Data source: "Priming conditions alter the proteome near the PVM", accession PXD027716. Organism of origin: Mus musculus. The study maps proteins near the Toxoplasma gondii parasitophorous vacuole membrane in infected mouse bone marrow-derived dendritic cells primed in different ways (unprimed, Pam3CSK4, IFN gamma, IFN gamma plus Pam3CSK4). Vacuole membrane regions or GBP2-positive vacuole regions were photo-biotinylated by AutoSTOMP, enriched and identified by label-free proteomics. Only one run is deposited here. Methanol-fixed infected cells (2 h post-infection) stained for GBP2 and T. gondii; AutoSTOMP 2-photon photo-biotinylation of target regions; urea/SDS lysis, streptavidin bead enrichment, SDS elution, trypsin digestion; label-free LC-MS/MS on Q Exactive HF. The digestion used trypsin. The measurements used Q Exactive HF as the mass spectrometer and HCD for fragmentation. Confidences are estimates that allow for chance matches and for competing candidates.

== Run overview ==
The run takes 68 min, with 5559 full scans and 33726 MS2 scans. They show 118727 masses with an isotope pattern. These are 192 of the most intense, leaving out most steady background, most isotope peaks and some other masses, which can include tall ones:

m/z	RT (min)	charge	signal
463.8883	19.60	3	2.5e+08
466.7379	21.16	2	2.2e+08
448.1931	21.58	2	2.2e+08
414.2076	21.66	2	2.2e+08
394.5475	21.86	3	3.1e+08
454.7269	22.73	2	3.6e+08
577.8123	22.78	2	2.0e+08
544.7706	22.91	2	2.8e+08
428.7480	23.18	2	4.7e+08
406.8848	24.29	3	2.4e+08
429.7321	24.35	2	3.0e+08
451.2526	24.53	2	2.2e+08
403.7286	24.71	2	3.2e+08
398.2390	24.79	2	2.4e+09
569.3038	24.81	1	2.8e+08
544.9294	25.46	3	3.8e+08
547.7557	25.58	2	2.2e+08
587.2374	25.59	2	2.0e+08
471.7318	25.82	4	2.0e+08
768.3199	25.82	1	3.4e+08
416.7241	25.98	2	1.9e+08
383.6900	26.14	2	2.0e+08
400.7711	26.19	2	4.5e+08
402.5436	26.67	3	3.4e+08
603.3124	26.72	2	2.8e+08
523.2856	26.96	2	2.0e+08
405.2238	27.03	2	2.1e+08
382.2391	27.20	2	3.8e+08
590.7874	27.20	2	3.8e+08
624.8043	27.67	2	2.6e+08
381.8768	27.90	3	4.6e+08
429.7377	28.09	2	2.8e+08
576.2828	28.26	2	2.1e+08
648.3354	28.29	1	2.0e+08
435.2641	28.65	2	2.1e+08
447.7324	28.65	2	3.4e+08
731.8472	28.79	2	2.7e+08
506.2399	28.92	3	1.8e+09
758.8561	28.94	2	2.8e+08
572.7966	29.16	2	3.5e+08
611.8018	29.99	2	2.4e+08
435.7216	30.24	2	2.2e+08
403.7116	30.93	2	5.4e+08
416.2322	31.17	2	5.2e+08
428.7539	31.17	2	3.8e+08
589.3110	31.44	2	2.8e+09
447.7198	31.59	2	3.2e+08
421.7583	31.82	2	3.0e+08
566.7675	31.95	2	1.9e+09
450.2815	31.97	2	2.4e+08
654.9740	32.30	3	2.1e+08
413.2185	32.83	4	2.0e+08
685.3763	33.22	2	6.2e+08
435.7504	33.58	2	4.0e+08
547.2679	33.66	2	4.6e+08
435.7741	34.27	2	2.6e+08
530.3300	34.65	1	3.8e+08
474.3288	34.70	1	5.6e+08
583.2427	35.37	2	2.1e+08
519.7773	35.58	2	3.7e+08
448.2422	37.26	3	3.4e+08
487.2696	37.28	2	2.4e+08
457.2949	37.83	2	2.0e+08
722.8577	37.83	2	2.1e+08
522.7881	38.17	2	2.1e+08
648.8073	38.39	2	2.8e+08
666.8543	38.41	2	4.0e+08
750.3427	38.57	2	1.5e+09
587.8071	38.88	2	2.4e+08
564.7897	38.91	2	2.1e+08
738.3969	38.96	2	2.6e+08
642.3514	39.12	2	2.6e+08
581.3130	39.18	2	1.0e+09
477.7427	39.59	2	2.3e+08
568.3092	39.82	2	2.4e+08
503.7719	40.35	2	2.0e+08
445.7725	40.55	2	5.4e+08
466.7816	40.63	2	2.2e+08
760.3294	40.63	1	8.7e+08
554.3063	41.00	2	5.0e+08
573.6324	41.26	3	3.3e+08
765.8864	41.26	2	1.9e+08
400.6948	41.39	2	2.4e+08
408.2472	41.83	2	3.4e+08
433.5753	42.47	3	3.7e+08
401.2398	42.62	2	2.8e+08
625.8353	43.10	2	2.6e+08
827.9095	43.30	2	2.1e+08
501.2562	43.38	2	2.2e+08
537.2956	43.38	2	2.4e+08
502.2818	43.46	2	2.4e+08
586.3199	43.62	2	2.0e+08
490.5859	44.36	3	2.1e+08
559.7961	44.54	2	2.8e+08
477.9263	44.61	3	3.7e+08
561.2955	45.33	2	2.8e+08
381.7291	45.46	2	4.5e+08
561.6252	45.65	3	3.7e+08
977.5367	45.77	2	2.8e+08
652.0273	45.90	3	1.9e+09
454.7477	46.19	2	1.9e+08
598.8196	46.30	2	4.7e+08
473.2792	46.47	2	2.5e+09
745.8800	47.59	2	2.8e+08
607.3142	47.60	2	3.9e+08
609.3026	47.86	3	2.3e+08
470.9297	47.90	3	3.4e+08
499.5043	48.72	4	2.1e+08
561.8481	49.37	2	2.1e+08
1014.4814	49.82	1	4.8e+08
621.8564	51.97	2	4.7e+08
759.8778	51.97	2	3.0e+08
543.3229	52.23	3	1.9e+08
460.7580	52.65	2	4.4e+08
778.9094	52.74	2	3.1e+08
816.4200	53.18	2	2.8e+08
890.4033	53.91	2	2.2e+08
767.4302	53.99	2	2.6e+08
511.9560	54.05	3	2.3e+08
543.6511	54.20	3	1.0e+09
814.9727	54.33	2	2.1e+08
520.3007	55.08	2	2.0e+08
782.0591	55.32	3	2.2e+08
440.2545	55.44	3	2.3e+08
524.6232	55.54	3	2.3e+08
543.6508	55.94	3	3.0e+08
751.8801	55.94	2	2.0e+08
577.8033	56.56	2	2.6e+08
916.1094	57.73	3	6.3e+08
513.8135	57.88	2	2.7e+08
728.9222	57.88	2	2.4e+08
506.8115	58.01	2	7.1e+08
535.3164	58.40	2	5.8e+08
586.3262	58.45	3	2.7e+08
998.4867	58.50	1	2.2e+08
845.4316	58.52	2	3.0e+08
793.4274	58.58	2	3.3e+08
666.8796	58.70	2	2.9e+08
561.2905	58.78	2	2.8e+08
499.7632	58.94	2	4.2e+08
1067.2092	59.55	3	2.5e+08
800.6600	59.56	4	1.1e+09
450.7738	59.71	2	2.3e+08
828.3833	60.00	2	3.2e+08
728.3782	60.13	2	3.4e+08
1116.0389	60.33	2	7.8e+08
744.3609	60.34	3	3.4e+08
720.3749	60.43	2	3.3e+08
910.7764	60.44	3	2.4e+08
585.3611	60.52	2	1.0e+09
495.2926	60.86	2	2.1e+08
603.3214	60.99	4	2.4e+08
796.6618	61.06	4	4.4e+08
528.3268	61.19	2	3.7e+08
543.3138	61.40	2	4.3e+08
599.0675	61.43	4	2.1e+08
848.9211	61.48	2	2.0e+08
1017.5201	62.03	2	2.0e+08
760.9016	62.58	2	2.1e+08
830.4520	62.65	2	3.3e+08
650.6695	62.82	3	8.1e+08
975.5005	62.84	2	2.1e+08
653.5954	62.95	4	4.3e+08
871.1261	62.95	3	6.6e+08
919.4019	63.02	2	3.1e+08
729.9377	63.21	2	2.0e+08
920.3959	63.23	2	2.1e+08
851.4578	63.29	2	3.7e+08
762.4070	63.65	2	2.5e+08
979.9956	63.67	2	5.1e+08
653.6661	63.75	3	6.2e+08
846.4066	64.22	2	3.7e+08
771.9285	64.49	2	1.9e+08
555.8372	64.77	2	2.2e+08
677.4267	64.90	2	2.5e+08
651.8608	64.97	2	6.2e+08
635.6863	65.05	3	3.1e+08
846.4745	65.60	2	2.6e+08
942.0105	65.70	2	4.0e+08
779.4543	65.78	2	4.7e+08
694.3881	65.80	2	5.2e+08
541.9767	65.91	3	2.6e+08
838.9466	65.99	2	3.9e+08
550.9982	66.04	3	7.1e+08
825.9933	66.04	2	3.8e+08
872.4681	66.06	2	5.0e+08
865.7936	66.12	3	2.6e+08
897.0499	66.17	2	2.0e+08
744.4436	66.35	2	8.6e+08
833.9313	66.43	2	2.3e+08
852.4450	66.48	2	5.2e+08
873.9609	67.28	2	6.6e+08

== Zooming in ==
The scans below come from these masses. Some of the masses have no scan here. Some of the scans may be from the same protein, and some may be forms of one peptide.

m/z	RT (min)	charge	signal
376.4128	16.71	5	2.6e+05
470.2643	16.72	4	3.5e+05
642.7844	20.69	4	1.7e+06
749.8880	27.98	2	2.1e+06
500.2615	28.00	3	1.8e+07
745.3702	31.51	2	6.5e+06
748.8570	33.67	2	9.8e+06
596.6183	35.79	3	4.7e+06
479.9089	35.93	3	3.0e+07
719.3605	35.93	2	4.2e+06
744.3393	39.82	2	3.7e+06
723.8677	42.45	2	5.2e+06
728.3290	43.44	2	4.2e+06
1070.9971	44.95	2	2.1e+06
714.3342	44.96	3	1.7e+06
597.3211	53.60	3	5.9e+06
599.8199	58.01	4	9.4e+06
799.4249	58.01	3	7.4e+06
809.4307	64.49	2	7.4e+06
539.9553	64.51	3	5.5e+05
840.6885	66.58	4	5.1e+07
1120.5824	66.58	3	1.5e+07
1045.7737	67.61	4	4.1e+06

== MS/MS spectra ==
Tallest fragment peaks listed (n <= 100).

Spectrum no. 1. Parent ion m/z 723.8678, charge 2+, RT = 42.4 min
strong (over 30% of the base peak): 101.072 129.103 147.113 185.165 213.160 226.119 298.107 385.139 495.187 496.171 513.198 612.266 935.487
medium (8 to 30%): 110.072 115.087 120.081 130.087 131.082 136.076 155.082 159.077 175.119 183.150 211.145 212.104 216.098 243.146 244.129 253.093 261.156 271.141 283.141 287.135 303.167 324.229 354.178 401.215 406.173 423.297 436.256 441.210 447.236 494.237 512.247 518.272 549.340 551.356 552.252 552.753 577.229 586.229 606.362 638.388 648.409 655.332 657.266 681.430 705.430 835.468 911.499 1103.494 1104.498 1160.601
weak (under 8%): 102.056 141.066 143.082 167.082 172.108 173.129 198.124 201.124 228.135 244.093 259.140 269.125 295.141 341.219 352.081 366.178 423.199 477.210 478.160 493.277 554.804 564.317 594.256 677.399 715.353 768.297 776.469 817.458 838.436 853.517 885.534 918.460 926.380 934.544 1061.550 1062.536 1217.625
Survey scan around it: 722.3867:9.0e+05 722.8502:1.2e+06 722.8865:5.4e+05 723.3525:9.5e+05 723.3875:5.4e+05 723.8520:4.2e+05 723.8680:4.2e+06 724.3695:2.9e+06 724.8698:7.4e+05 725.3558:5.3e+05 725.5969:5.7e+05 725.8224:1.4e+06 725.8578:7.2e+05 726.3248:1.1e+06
Peak assignments: imm. Q at 101.072 | y1-H2O at 129.103 | y1-NH3 at 130.087 | a2 at 131.082 | b2-H2O at 141.066 | y1 at 147.113 | GP internal at 155.082 | b2 at 159.077 | PL-CO internal at 183.150 | LV-CO internal at 185.165 | PQ-CO internal at 198.124 | PL internal at 211.145 | b3-H2O at 212.104 | LV internal at 213.160 | QS internal at 216.098 | PQ internal at 226.119 | VQ internal at 228.135 | a4 at 259.140 | b4-H2O at 269.125 | GPQ internal at 283.141 | b4 at 287.135 | y2 at 298.107 | PLL internal at 324.229 | LVQ internal at 341.219 | AGPQ internal at 354.178 | b5-H2O at 366.178 | y3 at 385.139 | PLLV internal at 423.297 | PQPL internal at 436.256 | b6-H2O at 494.237 | y4-H2O at 495.187 | y4-NH3 at 496.171 | b6 at 512.247 | y4 at 513.198 | PQPLL internal at 549.340 | PLLVQ internal at 551.356 | y5-H2O at 594.256 | y5 at 612.266 | PLLVQS internal at 638.388 | PQPLLV internal at 648.409 | precursor-NH3++ at 715.353 | b9-H2O at 817.458 | b9 at 835.468 | y7 at 838.436 | y8-NH3 at 918.460 | b10 at 934.544 | y8 at 935.487 | y10 at 1160.601 | y11 at 1217.625
Assignment: ASAGPQPLLVQSC[+47.9847]K
Confidence: probable

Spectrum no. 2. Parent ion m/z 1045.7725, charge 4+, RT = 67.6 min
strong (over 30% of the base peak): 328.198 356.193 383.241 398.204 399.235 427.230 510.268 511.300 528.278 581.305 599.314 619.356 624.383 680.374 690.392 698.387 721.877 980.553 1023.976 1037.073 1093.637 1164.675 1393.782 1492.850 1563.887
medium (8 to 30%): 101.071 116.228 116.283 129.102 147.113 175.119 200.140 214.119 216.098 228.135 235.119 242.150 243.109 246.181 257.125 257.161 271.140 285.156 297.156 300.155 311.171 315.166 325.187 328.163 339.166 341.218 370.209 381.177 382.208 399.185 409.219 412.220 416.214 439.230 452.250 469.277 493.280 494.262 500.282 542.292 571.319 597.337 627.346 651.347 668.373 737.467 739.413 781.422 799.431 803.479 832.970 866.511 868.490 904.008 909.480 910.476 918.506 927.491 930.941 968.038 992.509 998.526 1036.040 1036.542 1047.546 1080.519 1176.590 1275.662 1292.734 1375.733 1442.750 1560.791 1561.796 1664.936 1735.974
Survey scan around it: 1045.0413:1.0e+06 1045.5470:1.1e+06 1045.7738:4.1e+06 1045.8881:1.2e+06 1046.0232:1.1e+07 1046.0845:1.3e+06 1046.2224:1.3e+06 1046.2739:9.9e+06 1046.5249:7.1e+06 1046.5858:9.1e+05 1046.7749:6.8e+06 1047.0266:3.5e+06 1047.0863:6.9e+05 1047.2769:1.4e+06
Peak assignments: a1 at 101.071 | y1-H2O at 129.102 | y1 at 147.113 | y2-H2O at 200.140 | b2 at 243.109 | a3 at 328.198 | b3-NH3 at 339.166 | b3 at 356.193 | b4-NH3 at 452.250 | b4 at 469.277 | b5 at 597.337 | b6-NH3 at 651.347 | b6 at 668.373 | y12++ at 721.877 | b7 at 739.413 | b9 at 910.476 | y16++ at 930.941 | b10-NH3 at 992.509 | y18++ at 1023.976 | y19++ at 1080.519 | y12 at 1442.750
Assignment: QNLLQAAGNVGQASGELLQQIGESDTDPHFQDVLM[+15.9949]QLAK
Confidence: probable

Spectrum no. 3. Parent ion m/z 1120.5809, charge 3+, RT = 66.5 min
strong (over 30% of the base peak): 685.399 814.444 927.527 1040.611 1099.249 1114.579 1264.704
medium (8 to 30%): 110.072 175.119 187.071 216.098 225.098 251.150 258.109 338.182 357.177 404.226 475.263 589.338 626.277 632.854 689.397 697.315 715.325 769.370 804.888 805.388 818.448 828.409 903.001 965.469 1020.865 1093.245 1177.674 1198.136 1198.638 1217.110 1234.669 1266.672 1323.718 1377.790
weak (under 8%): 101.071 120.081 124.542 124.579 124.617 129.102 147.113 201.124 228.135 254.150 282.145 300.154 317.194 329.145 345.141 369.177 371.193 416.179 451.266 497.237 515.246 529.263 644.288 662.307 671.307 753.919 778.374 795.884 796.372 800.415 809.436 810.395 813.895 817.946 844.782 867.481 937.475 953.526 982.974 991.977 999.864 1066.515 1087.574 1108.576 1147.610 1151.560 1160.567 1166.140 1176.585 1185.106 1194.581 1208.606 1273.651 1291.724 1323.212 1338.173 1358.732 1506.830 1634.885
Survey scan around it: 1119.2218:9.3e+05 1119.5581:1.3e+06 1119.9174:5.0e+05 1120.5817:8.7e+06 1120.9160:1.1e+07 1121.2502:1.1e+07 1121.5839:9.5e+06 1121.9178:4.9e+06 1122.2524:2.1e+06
Peak assignments: imm. Q at 101.071 | imm. H at 110.072 | y1 at 175.119 | b2 at 187.071 | IS internal at 201.124 | SQ internal at 216.098 | SH internal at 225.098 | VQ internal at 228.135 | LH internal at 251.150 | QE internal at 258.109 | b3-H2O at 282.145 | b3 at 300.154 | y3 at 317.194 | QEA internal at 329.145 | ISH internal at 338.182 | SQE internal at 345.141 | VQE internal at 357.177 | b4-H2O at 369.177 | QEI internal at 371.193 | y4 at 404.226 | SQEA internal at 416.179 | ISHL internal at 451.266 | y5 at 475.263 | b5-H2O at 497.237 | b5 at 515.246 | y11++ at 589.338 | b6-H2O at 626.277 | y12++ at 632.854 | b6 at 644.288 | b12-H2O++ at 662.307 | b12++ at 671.307 | y7 at 685.399 | y13++ at 689.397 | b7-H2O at 697.315 | b7 at 715.325 | y14++ at 753.919 | b14-H2O++ at 769.370 | b14++ at 778.374 | a8 at 800.415 | b15-H2O++ at 804.888 | b15-NH3++ at 805.388 | y15-NH3++ at 809.436 | b8-H2O at 810.395 | b15++ at 813.895 | y8 at 814.444 | y15++ at 817.946 | y15++ isotope at 818.448 | b8 at 828.409 | y16++ at 867.481 | y17++ at 903.001 | y9 at 927.527 | a9 at 937.475 | y18++ at 953.526 | b9 at 965.469 | b18-H2O++ at 982.974 | b18++ at 991.977 | y28+++ at 1020.865 | y10 at 1040.611 | b10 at 1066.515 | precursor-CH4SO+++ at 1099.249 | precursor-H2O+++ at 1114.579 | y21++ at 1147.610 | b21-H2O++ at 1151.560 | b21++ at 1160.567 | y22-CH4SO++ at 1166.140 | y11 at 1177.674 | b11 at 1194.581 | y22++ at 1198.136 | y22++ isotope at 1198.638 | b22-NH3++ at 1208.606 | b22++ at 1217.110 | y23-CH4SO++ at 1234.669 | y12 at 1264.704 | y23++ at 1266.672 | b23++ at 1273.651 | y24++ at 1323.212 | y24++ isotope at 1323.718 | b24++ at 1338.173 | y25++ at 1358.732 | y13 at 1377.790 | y14 at 1506.830 | y15 at 1634.885
Assignment: EGISQEALHTQM[+15.9949]LTAVQEISHLIEPLASAAR
Confidence: secure

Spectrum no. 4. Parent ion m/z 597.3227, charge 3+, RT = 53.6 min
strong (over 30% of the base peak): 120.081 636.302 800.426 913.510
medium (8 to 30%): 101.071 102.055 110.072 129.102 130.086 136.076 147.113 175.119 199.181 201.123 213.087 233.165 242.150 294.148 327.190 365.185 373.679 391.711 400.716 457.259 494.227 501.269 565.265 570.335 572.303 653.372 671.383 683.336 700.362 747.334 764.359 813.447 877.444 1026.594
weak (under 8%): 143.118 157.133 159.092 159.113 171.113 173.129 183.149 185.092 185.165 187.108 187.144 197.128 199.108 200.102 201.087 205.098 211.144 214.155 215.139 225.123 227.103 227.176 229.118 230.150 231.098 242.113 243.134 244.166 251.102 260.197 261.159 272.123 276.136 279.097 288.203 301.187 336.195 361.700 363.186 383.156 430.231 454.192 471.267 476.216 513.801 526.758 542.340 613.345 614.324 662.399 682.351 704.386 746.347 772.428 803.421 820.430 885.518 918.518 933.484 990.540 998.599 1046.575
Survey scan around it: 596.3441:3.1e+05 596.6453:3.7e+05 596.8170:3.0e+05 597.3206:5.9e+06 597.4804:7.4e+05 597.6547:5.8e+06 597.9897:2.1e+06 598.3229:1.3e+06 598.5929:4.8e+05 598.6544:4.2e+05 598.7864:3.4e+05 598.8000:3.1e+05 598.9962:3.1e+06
Peak assignments: imm. Q at 101.071 | imm. E at 102.055 | b2-NH3++ at 120.081 | y1-H2O at 129.102 | y1-NH3 at 130.086 | VA-CO internal at 143.118 | y1 at 147.113 | SV-CO internal at 159.113 | VA internal at 171.113 | VT-CO internal at 173.129 | SV internal at 187.108 | LI-CO internal at 199.181 | QA internal at 200.102 | AE internal at 201.087 | VT internal at 201.123 | TE-H2O internal at 213.087 | IQ-CO internal at 214.155 | EL-CO internal at 215.139 | EL-H2O internal at 225.123 | LI internal at 227.176 | y2-CH4SO at 230.150 | TE internal at 231.098 | IQ internal at 242.150 | EL internal at 243.134 | AAE internal at 272.123 | y2-H2O at 276.136 | y2 at 294.148 | y3-CH4SO at 301.187 | b7-H2O++ at 327.190 | b7++ at 336.195 | y3 at 365.185 | y7-H2O++ at 373.679 | b8-H2O++ at 391.711 | b8++ at 400.716 | y4-CH4SO at 430.231 | b9++ at 457.259 | b5 at 471.267 | y4-H2O at 476.216 | y4 at 494.227 | y5-CH4SO at 501.269 | b10++ at 513.801 | a6 at 542.340 | y5 at 565.265 | b6 at 570.335 | y6-CH4SO at 572.303 | b12++ at 613.345 | y6 at 636.302 | b7-H2O at 653.372 | b7 at 671.383 | y7-CH4SO at 700.362 | b14-H2O++ at 704.386 | y7-H2O at 746.347 | y7-NH3 at 747.334 | y7 at 764.359 | a8 at 772.428 | b8 at 800.426 | y8-CH4SO at 813.447 | y8 at 877.444 | a9 at 885.518 | b9 at 913.510 | a10 at 998.599 | b10 at 1026.594
Assignment: RVAGSVTELIQAAEAM[+15.9949]K
Confidence: secure

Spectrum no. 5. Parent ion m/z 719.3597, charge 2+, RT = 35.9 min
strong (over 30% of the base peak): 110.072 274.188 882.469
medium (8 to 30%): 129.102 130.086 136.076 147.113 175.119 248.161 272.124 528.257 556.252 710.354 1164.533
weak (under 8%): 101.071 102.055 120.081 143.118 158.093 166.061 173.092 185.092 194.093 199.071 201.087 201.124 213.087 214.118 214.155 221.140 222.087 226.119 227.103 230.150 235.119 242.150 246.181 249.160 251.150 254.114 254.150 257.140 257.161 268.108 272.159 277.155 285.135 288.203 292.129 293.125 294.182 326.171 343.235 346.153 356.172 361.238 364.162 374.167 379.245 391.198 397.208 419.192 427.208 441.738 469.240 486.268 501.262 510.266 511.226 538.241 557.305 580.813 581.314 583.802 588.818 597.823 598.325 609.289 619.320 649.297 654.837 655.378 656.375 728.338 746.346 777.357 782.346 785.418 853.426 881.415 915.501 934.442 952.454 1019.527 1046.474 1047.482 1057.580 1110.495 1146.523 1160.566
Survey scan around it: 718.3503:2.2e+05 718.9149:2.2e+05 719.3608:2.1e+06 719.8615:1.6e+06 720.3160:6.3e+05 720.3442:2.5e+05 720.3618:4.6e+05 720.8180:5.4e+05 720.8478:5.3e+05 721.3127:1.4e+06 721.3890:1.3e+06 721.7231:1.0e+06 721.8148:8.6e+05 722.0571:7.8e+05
Peak assignments: a1 at 102.055 | imm. H at 110.072 | imm. F at 120.081 | y1-NH3 at 158.093 | a2 at 173.092 | y1 at 175.119 | PD-CO internal at 185.092 | b2 at 201.087 | PD internal at 213.087 | PE internal at 227.103 | HP internal at 235.119 | b3-H2O at 254.114 | FH-CO internal at 257.140 | y2-NH3 at 257.161 | b3 at 272.124 | y2 at 274.188 | FH internal at 285.135 | PEV internal at 326.171 | HPE-H2O internal at 346.153 | AFH internal at 356.172 | HPE internal at 364.162 | a4 at 391.198 | PEVA internal at 397.208 | b4 at 419.192 | AAFH internal at 427.208 | y8++ at 441.738 | y4-NH3 at 469.240 | y4 at 486.268 | y9-H2O++ at 501.262 | y9++ at 510.266 | a5 at 528.257 | b5-H2O at 538.241 | b5 at 556.252 | y5 at 557.305 | y10++ at 583.802 | PEVAPD internal at 609.289 | y11++ at 619.320 | y12++ at 654.837 | y6 at 656.375 | precursor-H2O++ at 710.354 | b7 at 782.346 | y7 at 785.418 | a8 at 853.426 | b8 at 881.415 | y8 at 882.469 | b9-H2O at 934.442 | b9 at 952.454 | y9 at 1019.527 | b11-H2O at 1146.523 | b11 at 1164.533
Assignment: EAAFHPEVAPDVR
Confidence: secure

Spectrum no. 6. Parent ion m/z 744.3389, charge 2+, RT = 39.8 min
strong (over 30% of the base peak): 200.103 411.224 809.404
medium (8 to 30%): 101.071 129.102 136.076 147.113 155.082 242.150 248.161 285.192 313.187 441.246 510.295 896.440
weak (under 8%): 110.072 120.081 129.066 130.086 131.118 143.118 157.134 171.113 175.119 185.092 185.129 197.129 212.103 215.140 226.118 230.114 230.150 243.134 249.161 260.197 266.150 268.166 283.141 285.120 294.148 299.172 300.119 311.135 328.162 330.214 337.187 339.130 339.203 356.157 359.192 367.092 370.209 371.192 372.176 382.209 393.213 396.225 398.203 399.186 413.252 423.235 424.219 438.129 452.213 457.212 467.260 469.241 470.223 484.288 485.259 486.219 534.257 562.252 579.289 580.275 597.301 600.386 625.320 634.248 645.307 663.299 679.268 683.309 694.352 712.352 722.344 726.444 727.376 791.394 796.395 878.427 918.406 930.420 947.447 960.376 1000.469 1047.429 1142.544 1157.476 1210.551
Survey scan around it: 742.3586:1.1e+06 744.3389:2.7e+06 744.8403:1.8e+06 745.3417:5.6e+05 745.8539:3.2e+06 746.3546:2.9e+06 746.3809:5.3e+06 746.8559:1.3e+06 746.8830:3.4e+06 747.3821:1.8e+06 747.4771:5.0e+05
Peak assignments: a2 at 101.071 | b2 at 129.066 | y1-H2O at 129.102 | y1-NH3 at 130.086 | imm. Y at 136.076 | y1 at 147.113 | AL-CO internal at 157.134 | SP internal at 185.092 | AL internal at 185.129 | b3 at 200.103 | y2-H2O at 230.150 | LQ internal at 242.150 | y2 at 248.161 | a4 at 285.192 | PSD internal at 300.119 | b4 at 313.187 | QC[+47.9847]S internal at 367.092 | GALQ internal at 370.209 | y3-H2O at 393.213 | PSDV internal at 399.186 | y3 at 411.224 | a5 at 413.252 | b5-H2O at 423.235 | b5-NH3 at 424.219 | b5 at 441.246 | y4 at 510.295 | PSDVY internal at 562.252 | y5 at 625.320 | PSDVYT internal at 663.299 | b7 at 679.268 | y6 at 712.352 | y7-H2O at 791.394 | y7 at 809.404 | y8-H2O at 878.427 | y8 at 896.440 | b10-H2O at 960.376 | y9 at 1047.429 | y10-H2O at 1157.476
Assignment: AGALQC[+47.9847]SPSDVYTK
Confidence: probable

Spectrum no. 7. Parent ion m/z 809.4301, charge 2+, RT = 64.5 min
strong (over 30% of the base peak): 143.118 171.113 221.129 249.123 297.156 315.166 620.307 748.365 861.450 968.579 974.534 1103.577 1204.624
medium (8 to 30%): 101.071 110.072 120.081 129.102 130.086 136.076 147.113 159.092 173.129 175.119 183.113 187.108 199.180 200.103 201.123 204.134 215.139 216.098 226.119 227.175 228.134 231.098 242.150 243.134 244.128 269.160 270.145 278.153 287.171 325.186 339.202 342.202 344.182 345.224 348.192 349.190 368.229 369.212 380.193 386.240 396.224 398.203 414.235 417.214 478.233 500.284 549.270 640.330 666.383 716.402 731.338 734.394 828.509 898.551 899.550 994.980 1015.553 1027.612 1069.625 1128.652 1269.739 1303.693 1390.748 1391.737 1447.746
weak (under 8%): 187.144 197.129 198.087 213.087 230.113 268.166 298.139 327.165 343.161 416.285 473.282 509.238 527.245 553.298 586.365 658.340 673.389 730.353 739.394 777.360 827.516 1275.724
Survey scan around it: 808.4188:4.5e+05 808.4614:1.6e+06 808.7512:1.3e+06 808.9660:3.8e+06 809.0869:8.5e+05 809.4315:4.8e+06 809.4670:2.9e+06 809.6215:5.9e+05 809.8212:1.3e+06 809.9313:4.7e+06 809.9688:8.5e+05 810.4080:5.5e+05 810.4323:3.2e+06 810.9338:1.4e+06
Peak assignments: imm. Q at 101.071 | y1-H2O at 129.102 | y1-NH3 at 130.086 | a2 at 143.118 | y1 at 147.113 | b2 at 171.113 | VT-CO internal at 173.129 | VT-H2O internal at 183.113 | SV internal at 187.108 | AGS-H2O internal at 198.087 | LI-CO internal at 199.180 | QA internal at 200.103 | VT internal at 201.123 | TE-H2O internal at 213.087 | EL-CO internal at 215.139 | AGS internal at 216.098 | GSV-H2O internal at 226.119 | LI internal at 227.175 | b3 at 228.134 | TE internal at 231.098 | IQ internal at 242.150 | EL internal at 243.134 | GSV internal at 244.128 | y2 at 278.153 | a4 at 287.171 | b4-H2O at 297.156 | b4 at 315.166 | AAEA internal at 343.161 | TEL internal at 344.182 | y3 at 349.190 | a5 at 386.240 | b5-H2O at 396.224 | b5 at 414.235 | y4 at 478.233 | y5 at 549.270 | y6 at 620.307 | y7-H2O at 730.353 | y7-NH3 at 731.338 | b8-H2O at 739.394 | y7 at 748.365 | y8 at 861.450 | y9 at 974.534 | y10 at 1103.577 | y11 at 1204.624 | y12 at 1303.693 | y14 at 1447.746
Assignment: VAGSVTELIQAAEAMK
Confidence: secure

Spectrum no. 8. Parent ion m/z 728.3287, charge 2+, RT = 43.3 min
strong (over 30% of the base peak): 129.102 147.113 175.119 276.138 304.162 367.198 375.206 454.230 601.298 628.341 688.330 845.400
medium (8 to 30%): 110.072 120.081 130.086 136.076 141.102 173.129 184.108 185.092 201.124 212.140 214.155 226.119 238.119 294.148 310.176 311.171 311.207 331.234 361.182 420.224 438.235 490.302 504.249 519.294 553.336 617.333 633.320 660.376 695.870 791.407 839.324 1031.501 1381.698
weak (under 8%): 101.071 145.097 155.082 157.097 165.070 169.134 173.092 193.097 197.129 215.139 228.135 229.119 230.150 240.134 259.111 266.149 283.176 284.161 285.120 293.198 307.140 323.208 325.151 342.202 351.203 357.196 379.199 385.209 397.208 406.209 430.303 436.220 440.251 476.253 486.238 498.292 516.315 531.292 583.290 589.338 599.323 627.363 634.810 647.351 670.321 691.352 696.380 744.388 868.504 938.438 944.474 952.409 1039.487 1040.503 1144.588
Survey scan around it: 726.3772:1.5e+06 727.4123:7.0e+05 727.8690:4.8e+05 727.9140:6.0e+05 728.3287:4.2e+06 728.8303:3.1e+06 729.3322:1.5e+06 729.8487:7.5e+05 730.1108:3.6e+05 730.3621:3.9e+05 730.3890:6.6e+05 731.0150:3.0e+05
Peak assignments: imm. F at 120.081 | y1-H2O at 129.102 | y1-NH3 at 130.086 | imm. Y at 136.076 | y1 at 147.113 | VE-CO internal at 201.124 | b2-CH4SO at 212.140 | VE internal at 229.119 | b2-NH3 at 259.111 | b2 at 276.138 | y2 at 310.176 | b3-CH4SO at 311.207 | VEL internal at 342.202 | b3-H2O at 357.196 | y3 at 367.198 | b3 at 375.206 | y4-H2O at 436.220 | b4-CH4SO at 440.251 | y4 at 454.230 | a4 at 476.253 | b4-H2O at 486.238 | b4 at 504.249 | b5-CH4SO at 553.336 | y5-H2O at 583.290 | a5 at 589.338 | b5-H2O at 599.323 | y5 at 601.298 | b5 at 617.333 | y6-H2O at 670.321 | y6 at 688.330 | y7 at 839.324 | y8 at 952.409
Assignment: M[+15.9949]KVELC[+47.9847]SFSGYK
Confidence: probable

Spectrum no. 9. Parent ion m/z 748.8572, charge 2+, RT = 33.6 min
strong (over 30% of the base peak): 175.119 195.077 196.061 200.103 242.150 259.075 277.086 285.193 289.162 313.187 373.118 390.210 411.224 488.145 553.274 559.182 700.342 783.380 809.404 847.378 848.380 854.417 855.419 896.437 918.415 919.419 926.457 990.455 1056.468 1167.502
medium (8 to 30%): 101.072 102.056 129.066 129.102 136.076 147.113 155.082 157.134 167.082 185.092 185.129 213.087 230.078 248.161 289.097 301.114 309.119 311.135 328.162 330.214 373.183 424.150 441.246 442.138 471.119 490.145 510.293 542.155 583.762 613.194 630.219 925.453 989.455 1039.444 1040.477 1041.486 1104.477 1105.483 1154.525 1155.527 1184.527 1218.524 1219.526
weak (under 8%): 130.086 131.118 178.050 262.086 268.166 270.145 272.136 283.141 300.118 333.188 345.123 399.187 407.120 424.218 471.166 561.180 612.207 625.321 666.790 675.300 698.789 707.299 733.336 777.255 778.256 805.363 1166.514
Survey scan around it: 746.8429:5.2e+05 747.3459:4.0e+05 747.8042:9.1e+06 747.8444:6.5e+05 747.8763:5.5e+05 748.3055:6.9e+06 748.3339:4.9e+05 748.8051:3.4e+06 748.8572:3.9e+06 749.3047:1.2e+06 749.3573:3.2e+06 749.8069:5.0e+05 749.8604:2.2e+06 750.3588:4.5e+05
Relative to scan 6, this peptide measures about 9.04 Da heavier. Recurring here: scan 6's b5, y1, y2, y3, y4, y5, y7 and y8. Moved by the same mass: scan 6's y9 to 1056.468.
Peak assignments: a2 at 101.072 | b2 at 129.066 | y1-H2O at 129.102 | y1-NH3 at 130.086 | imm. Y at 136.076 | y1 at 147.113 | b3 at 200.103 | GAL internal at 242.150 | y2 at 248.161 | a4 at 285.193 | PSD internal at 300.118 | b4 at 313.187 | C[+57.0215]SP internal at 345.123 | PSDV internal at 399.187 | y3 at 411.224 | b5-NH3 at 424.218 | b5 at 441.246 | y4 at 510.293 | y10-H2O++ at 583.762 | y5 at 625.321 | y7 at 809.404 | y8 at 896.437 | y9-NH3 at 1039.444 | y9 at 1056.468 | y10-H2O at 1166.514 | y10-NH3 at 1167.502 | y10 at 1184.527
Assignment: AGALQC[+57.0215]SPSDVYTK
Confidence: secure
Probable second peptide in the scan: EM[+15.9949]NDAAM[+15.9949]FYTNR (2+, m/z 747.80): y1 at 175.119 | b2 at 277.086 | y2 at 289.162 | y3 at 390.210 | y4 at 553.274 | y5 at 700.342 | y6 at 847.378 | y7 at 918.415 | y8 at 989.455 | y9 at 1104.477 | y10 at 1218.524

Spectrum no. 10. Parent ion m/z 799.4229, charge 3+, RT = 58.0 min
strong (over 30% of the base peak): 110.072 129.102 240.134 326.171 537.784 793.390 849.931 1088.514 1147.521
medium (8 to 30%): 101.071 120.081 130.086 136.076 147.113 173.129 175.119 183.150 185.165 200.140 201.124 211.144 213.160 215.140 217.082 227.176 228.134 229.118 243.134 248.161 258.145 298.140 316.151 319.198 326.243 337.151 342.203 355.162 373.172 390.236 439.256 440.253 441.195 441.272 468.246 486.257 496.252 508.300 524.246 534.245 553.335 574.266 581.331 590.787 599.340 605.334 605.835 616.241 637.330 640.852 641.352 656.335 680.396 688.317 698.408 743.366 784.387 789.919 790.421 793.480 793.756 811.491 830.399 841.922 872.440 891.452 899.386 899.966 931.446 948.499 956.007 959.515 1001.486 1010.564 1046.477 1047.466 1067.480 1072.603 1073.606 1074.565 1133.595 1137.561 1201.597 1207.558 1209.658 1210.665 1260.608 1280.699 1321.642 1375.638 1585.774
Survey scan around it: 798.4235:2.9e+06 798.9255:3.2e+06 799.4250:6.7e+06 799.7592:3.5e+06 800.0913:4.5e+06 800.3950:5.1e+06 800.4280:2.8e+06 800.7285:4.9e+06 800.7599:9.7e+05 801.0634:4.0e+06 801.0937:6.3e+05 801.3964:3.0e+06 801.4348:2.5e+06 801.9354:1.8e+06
Peak assignments: imm. H at 110.072 | y1-H2O at 129.102 | y1-NH3 at 130.086 | y1 at 147.113 | b2-H2O at 240.134 | y2 at 248.161 | b2 at 258.145 | y3 at 319.198 | PLD internal at 326.171 | ILV internal at 326.243 | DIL internal at 342.203 | b3-H2O at 355.162 | b3 at 373.172 | y4 at 390.236 | LPLD internal at 439.256 | DILV internal at 441.272 | b4-H2O at 468.246 | b4 at 486.257 | y11++ at 574.266 | b5-H2O at 581.331 | b5 at 599.340 | y6 at 656.335 | b6-H2O at 680.396 | y13++ at 688.317 | b6 at 698.408 | y7 at 743.366 | y15-H2O++ at 784.387 | y15++ at 793.390 | b7-H2O at 793.480 | precursor-NH3+++ at 793.756 | b7 at 811.491 | y8 at 830.399 | y16++ at 849.931 | y9 at 931.446 | y18++ at 956.007 | y10 at 1046.477 | y11 at 1147.521 | y12 at 1260.608 | y13 at 1375.638 | y15 at 1585.774
Assignment: EKDILVLPLDLTDTSSHEAATK
Confidence: secure
Probable second peptide in the scan: TPEQC[+57.0215]PSVVSLLSESYNPHVR (3+, m/z 800.39): y1 at 175.119 | y4 at 508.300 | b5 at 616.241 | y7 at 872.440 | y8 at 1001.486 | y9 at 1088.514 | y10 at 1201.597

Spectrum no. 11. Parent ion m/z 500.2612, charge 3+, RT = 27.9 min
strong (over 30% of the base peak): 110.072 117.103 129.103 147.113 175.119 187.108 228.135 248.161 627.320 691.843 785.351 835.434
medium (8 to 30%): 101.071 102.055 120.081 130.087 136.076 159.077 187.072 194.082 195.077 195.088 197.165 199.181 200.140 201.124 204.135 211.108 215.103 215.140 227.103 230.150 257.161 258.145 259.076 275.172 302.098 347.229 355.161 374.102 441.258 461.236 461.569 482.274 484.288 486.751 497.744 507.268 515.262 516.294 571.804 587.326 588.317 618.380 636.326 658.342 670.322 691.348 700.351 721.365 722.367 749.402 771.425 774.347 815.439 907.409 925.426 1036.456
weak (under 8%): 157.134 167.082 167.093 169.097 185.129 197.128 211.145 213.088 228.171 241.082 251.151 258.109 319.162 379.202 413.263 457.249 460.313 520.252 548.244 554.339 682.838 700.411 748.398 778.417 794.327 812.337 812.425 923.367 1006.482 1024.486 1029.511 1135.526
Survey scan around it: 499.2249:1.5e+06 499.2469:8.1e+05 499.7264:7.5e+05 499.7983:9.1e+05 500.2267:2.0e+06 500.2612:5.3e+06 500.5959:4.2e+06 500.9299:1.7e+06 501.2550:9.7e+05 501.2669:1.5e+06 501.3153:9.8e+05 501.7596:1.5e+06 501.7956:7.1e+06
Peak assignments: imm. Q at 101.071 | imm. E at 102.055 | imm. H at 110.072 | y1-H2O at 129.103 | y1-NH3 at 130.087 | y1 at 147.113 | a2 at 200.140 | b2-NH3 at 211.108 | b2 at 228.135 | y2-H2O at 230.150 | y2 at 248.161 | y3 at 347.229 | y4 at 460.313 | y9++ at 486.751 | y10++ at 515.262 | y11++ at 571.804 | y6 at 618.380 | y12-H2O++ at 627.320 | y12++ at 636.326 | y13-H2O++ at 691.348 | y13-NH3++ at 691.843 | y13++ at 700.351 | b7 at 721.365 | y7 at 778.417 | y8 at 835.434 | y10 at 1029.511 | b11-NH3 at 1135.526
Assignment: VQELGHGC[+57.0215]SALVTK
Confidence: secure

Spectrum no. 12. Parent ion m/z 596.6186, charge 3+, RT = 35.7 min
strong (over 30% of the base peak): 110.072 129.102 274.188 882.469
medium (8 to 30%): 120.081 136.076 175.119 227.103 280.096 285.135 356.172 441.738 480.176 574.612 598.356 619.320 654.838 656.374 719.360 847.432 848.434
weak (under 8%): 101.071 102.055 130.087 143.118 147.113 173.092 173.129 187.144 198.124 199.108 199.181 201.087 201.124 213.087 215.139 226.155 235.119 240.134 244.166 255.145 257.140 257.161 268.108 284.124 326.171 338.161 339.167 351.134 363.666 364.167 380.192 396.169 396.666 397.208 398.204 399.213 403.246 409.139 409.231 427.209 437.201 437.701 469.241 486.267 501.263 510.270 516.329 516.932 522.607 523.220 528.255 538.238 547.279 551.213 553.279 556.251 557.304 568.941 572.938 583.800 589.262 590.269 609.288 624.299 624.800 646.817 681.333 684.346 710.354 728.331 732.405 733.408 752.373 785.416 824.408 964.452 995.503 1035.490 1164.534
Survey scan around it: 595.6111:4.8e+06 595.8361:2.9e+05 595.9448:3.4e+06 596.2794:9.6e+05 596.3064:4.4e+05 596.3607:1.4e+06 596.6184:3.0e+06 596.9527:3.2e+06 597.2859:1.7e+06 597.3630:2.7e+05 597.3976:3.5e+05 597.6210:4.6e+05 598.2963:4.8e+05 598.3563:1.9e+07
Against scan 5, this peptide measures about 350.13 Da heavier. Recurring here: that scan's y6, y7, y8, y8++, y9++, y10++, y11++ and y12++. Shifted by that mass: that scan's b2 to 551.213 (b5 here).
Peak assignments: imm. E at 102.055 | imm. H at 110.072 | imm. F at 120.081 | EA-CO internal at 173.092 | y1 at 175.119 | PE-CO internal at 199.108 | EA internal at 201.087 | PD internal at 213.087 | PE internal at 227.103 | HP internal at 235.119 | FH-CO internal at 257.140 | y2-NH3 at 257.161 | y2 at 274.188 | C[+47.9847]K internal at 280.096 | APD internal at 284.124 | FH internal at 285.135 | PEV internal at 326.171 | b3 at 351.134 | AFH internal at 356.172 | PEVA internal at 397.208 | C[+47.9847]KE internal at 409.139 | AAFH internal at 427.209 | y8++ at 441.738 | y4-NH3 at 469.241 | b4 at 480.176 | y4 at 486.267 | y9-H2O++ at 501.263 | y9++ at 510.270 | y14+++ at 522.607 | a5 at 523.220 | b5 at 551.213 | y5 at 557.304 | y15+++ at 572.938 | y10++ at 583.800 | PEVAPD internal at 609.288 | y11++ at 619.320 | y12++ at 654.838 | y6 at 656.374 | y13-H2O++ at 710.354 | y13++ at 719.360 | y7 at 785.416 | y8 at 882.469
Assignment: AC[+47.9847]KEAAFHPEVAPDVR
Confidence: favoured

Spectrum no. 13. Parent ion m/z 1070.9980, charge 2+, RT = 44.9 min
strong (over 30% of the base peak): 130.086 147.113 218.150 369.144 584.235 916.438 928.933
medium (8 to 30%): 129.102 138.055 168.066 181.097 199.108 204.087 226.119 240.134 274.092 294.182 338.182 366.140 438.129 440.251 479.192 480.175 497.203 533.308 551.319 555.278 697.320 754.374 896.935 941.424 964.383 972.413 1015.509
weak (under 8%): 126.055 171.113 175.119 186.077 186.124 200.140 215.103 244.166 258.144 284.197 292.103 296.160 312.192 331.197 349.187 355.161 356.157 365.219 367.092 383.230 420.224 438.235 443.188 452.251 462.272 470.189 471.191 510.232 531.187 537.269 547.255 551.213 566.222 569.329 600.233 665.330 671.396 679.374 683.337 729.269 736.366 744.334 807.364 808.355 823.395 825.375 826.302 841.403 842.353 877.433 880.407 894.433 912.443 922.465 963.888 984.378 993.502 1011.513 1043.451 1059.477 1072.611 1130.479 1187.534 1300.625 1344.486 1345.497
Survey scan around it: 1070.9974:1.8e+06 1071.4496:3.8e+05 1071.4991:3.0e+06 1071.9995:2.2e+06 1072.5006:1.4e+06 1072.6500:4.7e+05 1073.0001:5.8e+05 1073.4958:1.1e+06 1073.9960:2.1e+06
Peak assignments: y1-H2O at 129.102 | y1-NH3 at 130.086 | y1 at 147.113 | PT-CO internal at 171.113 | PT-H2O internal at 181.097 | PT internal at 199.108 | y2-H2O at 200.140 | y2 at 218.150 | b3-H2O at 240.134 | b3 at 258.144 | PTI-H2O internal at 294.182 | PTI internal at 312.192 | SQC[+47.9847] internal at 367.092 | y3 at 369.144 | SQC[+47.9847]A internal at 438.129 | b5-H2O at 438.235 | PTIQ internal at 440.251 | QDQA internal at 443.188 | y4-H2O at 479.192 | y4-NH3 at 480.175 | y4 at 497.203 | b6-H2O at 551.319 | PTIQD internal at 555.278 | y5-H2O at 566.222 | b6 at 569.329 | y5 at 584.235 | b7-H2O at 679.374 | PTIQDQ internal at 683.337 | y6 at 697.320 | y7-H2O at 807.364 | y7-NH3 at 808.355 | y7 at 825.375 | b9-H2O at 922.465 | y8 at 972.413 | b10-H2O at 993.502 | b10 at 1011.513 | y9 at 1043.451 | y10 at 1130.479
Assignment: ASVPTIQDQASAM[+15.9949]QLSQC[+47.9847]AK
Confidence: probable

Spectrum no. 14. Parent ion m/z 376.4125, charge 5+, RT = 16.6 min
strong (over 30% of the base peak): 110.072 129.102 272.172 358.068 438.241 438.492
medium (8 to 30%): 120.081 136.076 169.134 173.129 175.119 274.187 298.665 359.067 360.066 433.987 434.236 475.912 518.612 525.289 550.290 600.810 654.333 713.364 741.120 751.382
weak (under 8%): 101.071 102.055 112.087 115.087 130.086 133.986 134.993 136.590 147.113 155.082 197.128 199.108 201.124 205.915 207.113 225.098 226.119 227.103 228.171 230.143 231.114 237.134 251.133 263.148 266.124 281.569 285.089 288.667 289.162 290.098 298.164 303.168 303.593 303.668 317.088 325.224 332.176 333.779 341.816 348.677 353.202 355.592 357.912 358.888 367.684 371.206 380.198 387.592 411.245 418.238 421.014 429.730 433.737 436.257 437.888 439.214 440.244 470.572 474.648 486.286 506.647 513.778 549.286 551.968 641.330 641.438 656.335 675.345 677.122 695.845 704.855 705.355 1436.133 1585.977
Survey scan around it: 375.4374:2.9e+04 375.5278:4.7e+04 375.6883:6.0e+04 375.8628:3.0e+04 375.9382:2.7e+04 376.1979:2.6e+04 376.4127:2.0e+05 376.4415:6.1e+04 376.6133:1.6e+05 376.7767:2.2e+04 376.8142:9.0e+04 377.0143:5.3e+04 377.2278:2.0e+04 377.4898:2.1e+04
Peak assignments: imm. Q at 101.071 | imm. E at 102.055 | imm. H at 110.072 | imm. R-NH3 at 112.087 | imm. F at 120.081 | y1 at 175.119 | y6+++ at 251.133 | y4++ at 263.148 | y2 at 274.187 | b3 at 325.224 | y6-NH3++ at 367.684 | y3 at 411.245 | b8-NH3++ at 418.238 | y7++ at 440.244 | y12+++ at 475.912 | y8++ at 513.778 | y13+++ at 518.612 | y4 at 525.289 | y10++ at 600.810 | y5 at 654.333 | PQSSFK internal at 675.345 | y12-NH3++ at 704.855 | y12-NH3++ isotope at 705.355 | y12++ at 713.364 | y6 at 751.382
Assignment: KPVKPQSSFKPENHVR
Confidence: secure

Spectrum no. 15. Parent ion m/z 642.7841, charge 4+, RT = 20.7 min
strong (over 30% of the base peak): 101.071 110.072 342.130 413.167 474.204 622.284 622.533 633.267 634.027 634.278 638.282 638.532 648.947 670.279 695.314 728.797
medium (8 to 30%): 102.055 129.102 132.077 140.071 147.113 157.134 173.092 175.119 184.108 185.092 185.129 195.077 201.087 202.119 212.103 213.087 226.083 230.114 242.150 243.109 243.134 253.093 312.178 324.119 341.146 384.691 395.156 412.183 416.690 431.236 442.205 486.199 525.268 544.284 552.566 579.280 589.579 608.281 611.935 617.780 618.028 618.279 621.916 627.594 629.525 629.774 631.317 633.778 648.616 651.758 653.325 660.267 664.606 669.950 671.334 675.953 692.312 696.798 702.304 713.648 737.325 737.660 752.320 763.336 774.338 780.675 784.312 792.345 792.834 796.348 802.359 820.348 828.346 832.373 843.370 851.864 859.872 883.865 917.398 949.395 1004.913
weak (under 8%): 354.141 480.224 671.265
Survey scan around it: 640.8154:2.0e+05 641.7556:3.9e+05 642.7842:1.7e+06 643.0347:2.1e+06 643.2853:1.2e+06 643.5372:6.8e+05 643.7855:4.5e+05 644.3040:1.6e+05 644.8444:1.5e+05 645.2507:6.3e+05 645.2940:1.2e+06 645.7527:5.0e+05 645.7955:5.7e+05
Peak assignments: a1 at 101.071 | imm. E at 102.055 | imm. H at 110.072 | AL-CO internal at 157.134 | EA-CO internal at 173.092 | y1 at 175.119 | AL internal at 185.129 | EA internal at 201.087 | a2 at 202.119 | b2-H2O at 212.103 | b2-NH3 at 213.087 | b2 at 230.114 | LQ internal at 242.150 | QN internal at 243.109 | DH internal at 253.093 | b3-H2O at 341.146 | b3-NH3 at 342.130 | y7-CH4SO++ at 384.691 | b4-H2O at 412.183 | b4-NH3 at 413.167 | y7++ at 416.690 | y8-CH4SO++ at 442.205 | y8++ at 474.204 | y4 at 480.224 | y12+++ at 486.199 | b5-H2O at 525.268 | y5-CH4SO at 544.284 | y14+++ at 552.566 | y5 at 608.281 | y6-CH4SO at 631.317 | y16+++ at 633.267 | precursor-H2O++++ at 638.282 | precursor-NH3++++ at 638.532 | y11-NH3++ at 651.758 | b6-H2O at 653.325 | y11++ at 660.267 | b6 at 671.334 | y17+++ at 675.953 | y6 at 695.314 | y12-CH4SO++ at 696.798 | y18+++ at 713.648 | y12++ at 728.797 | y19+++ at 737.325 | y19+++ isotope at 737.660 | y13-NH3++ at 784.312 | y13++ at 792.834 | y14-CH4SO++ at 796.348 | b14-H2O++ at 802.359 | y14++ at 828.346 | y7 at 832.373 | b15-H2O++ at 859.872 | y15-NH3++ at 883.865 | y16-CH4SO++ at 917.398 | y16++ at 949.395 | y17-NH3++ at 1004.913
Assignment: QTEALQNQAQHQEDDHSQM[+15.9949]GTR
Confidence: secure

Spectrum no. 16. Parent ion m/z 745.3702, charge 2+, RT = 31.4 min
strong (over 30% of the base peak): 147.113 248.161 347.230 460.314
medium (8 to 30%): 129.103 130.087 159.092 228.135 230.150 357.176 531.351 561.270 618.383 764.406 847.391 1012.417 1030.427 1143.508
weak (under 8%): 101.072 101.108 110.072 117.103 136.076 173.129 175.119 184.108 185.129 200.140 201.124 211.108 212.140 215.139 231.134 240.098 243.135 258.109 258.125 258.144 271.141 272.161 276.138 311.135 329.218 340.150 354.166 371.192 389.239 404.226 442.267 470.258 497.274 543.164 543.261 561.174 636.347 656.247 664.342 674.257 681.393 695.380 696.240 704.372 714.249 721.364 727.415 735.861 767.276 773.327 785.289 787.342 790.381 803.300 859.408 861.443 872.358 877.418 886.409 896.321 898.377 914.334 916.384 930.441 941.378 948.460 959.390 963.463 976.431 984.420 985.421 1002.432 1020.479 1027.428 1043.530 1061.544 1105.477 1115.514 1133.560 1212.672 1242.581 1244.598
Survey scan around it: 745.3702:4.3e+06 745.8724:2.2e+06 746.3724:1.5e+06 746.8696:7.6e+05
Against scan 11, the neutral mass is about 9.04 Da lighter. Recurring here: that scan's b2, b7, y1, y2, y3, y4 and y6. Shifted by that mass: scan 11's y10 to 1020.479.
Peak assignments: imm. Q at 101.072 | imm. K at 101.108 | imm. H at 110.072 | y1-H2O at 129.103 | y1-NH3 at 130.087 | y1 at 147.113 | VT-CO internal at 173.129 | AL internal at 185.129 | a2 at 200.140 | VT internal at 201.124 | b2-NH3 at 211.108 | EL-CO internal at 215.139 | b2 at 228.135 | y2-H2O at 230.150 | y2-NH3 at 231.134 | QE-H2O internal at 240.098 | EL internal at 243.135 | y2 at 248.161 | QE internal at 258.109 | SAL internal at 272.161 | y3-H2O at 329.218 | b3-NH3 at 340.150 | y3 at 347.230 | b3 at 357.176 | QEL internal at 371.192 | a4 at 442.267 | y4 at 460.314 | b4 at 470.258 | y5 at 531.351 | y6 at 618.383 | a6 at 636.347 | b6 at 664.342 | b7 at 721.364 | b8 at 872.358 | b9-H2O at 941.378 | b9 at 959.390 | y9 at 963.463 | a10 at 1002.432 | b10-H2O at 1012.417 | y10 at 1020.479 | b10 at 1030.427 | a11 at 1115.514 | y11 at 1133.560 | b11 at 1143.508 | b12 at 1242.581 | y12-H2O at 1244.598
Assignment: VQELGHGC[+47.9847]SALVTK
Confidence: probable

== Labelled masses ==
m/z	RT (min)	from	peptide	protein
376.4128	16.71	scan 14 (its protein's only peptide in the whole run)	KPVKPQSSFKPENHVR	Prrc2c (rests on one peptide)
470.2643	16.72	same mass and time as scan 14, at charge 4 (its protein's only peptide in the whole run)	KPVKPQSSFKPENHVR	Prrc2c (rests on one peptide)
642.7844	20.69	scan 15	QTEALQNQAQHQEDDHSQM[+15.9949]GTR	a variant or close relative of Pdxdc1
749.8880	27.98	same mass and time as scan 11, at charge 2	VQELGHGC[+57.0215]SALVTK	Tln1
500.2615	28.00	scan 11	VQELGHGC[+57.0215]SALVTK	Tln1
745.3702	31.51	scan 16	VQELGHGC[+47.9847]SALVTK	Tln1
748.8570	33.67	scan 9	AGALQC[+57.0215]SPSDVYTK	Tln1
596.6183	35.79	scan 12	AC[+47.9847]KEAAFHPEVAPDVR (uncertain)	Tln1, if the peptide is right
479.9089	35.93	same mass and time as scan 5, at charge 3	EAAFHPEVAPDVR	Tln1
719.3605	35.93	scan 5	EAAFHPEVAPDVR	Tln1
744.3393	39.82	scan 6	AGALQC[+47.9847]SPSDVYTK	Tln1
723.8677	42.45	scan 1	ASAGPQPLLVQSC[+47.9847]K	Tln1
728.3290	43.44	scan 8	M[+15.9949]KVELC[+47.9847]SFSGYK	Rpl24
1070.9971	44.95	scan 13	ASVPTIQDQASAM[+15.9949]QLSQC[+47.9847]AK	Tln1
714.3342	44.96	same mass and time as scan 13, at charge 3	ASVPTIQDQASAM[+15.9949]QLSQC[+47.9847]AK	Tln1
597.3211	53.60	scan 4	RVAGSVTELIQAAEAM[+15.9949]K	Tln1
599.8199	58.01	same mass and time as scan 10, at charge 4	EKDILVLPLDLTDTSSHEAATK	Dhrs7
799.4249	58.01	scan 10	EKDILVLPLDLTDTSSHEAATK	Dhrs7
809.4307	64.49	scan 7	VAGSVTELIQAAEAMK	Tln1
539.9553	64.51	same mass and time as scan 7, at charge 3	VAGSVTELIQAAEAMK	Tln1
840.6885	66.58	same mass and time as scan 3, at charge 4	EGISQEALHTQM[+15.9949]LTAVQEISHLIEPLASAAR	Tln1
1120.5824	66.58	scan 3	EGISQEALHTQM[+15.9949]LTAVQEISHLIEPLASAAR	Tln1
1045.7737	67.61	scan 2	QNLLQAAGNVGQASGELLQQIGESDTDPHFQDVLM[+15.9949]QLAK	Tln1

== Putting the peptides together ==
- Scans 1, 2, 3, 4, 5, 6, 7, 9, 11, 13 and 16: 9 peptides of Talin-1 (Tln1, P26039). These scans cover residues 635-673, 944-957, 1006-1025, 1691-1721, 1920-1947, 2221-2233 and 2275-2291 of its 2541 residues. Scan 12 may belong here too.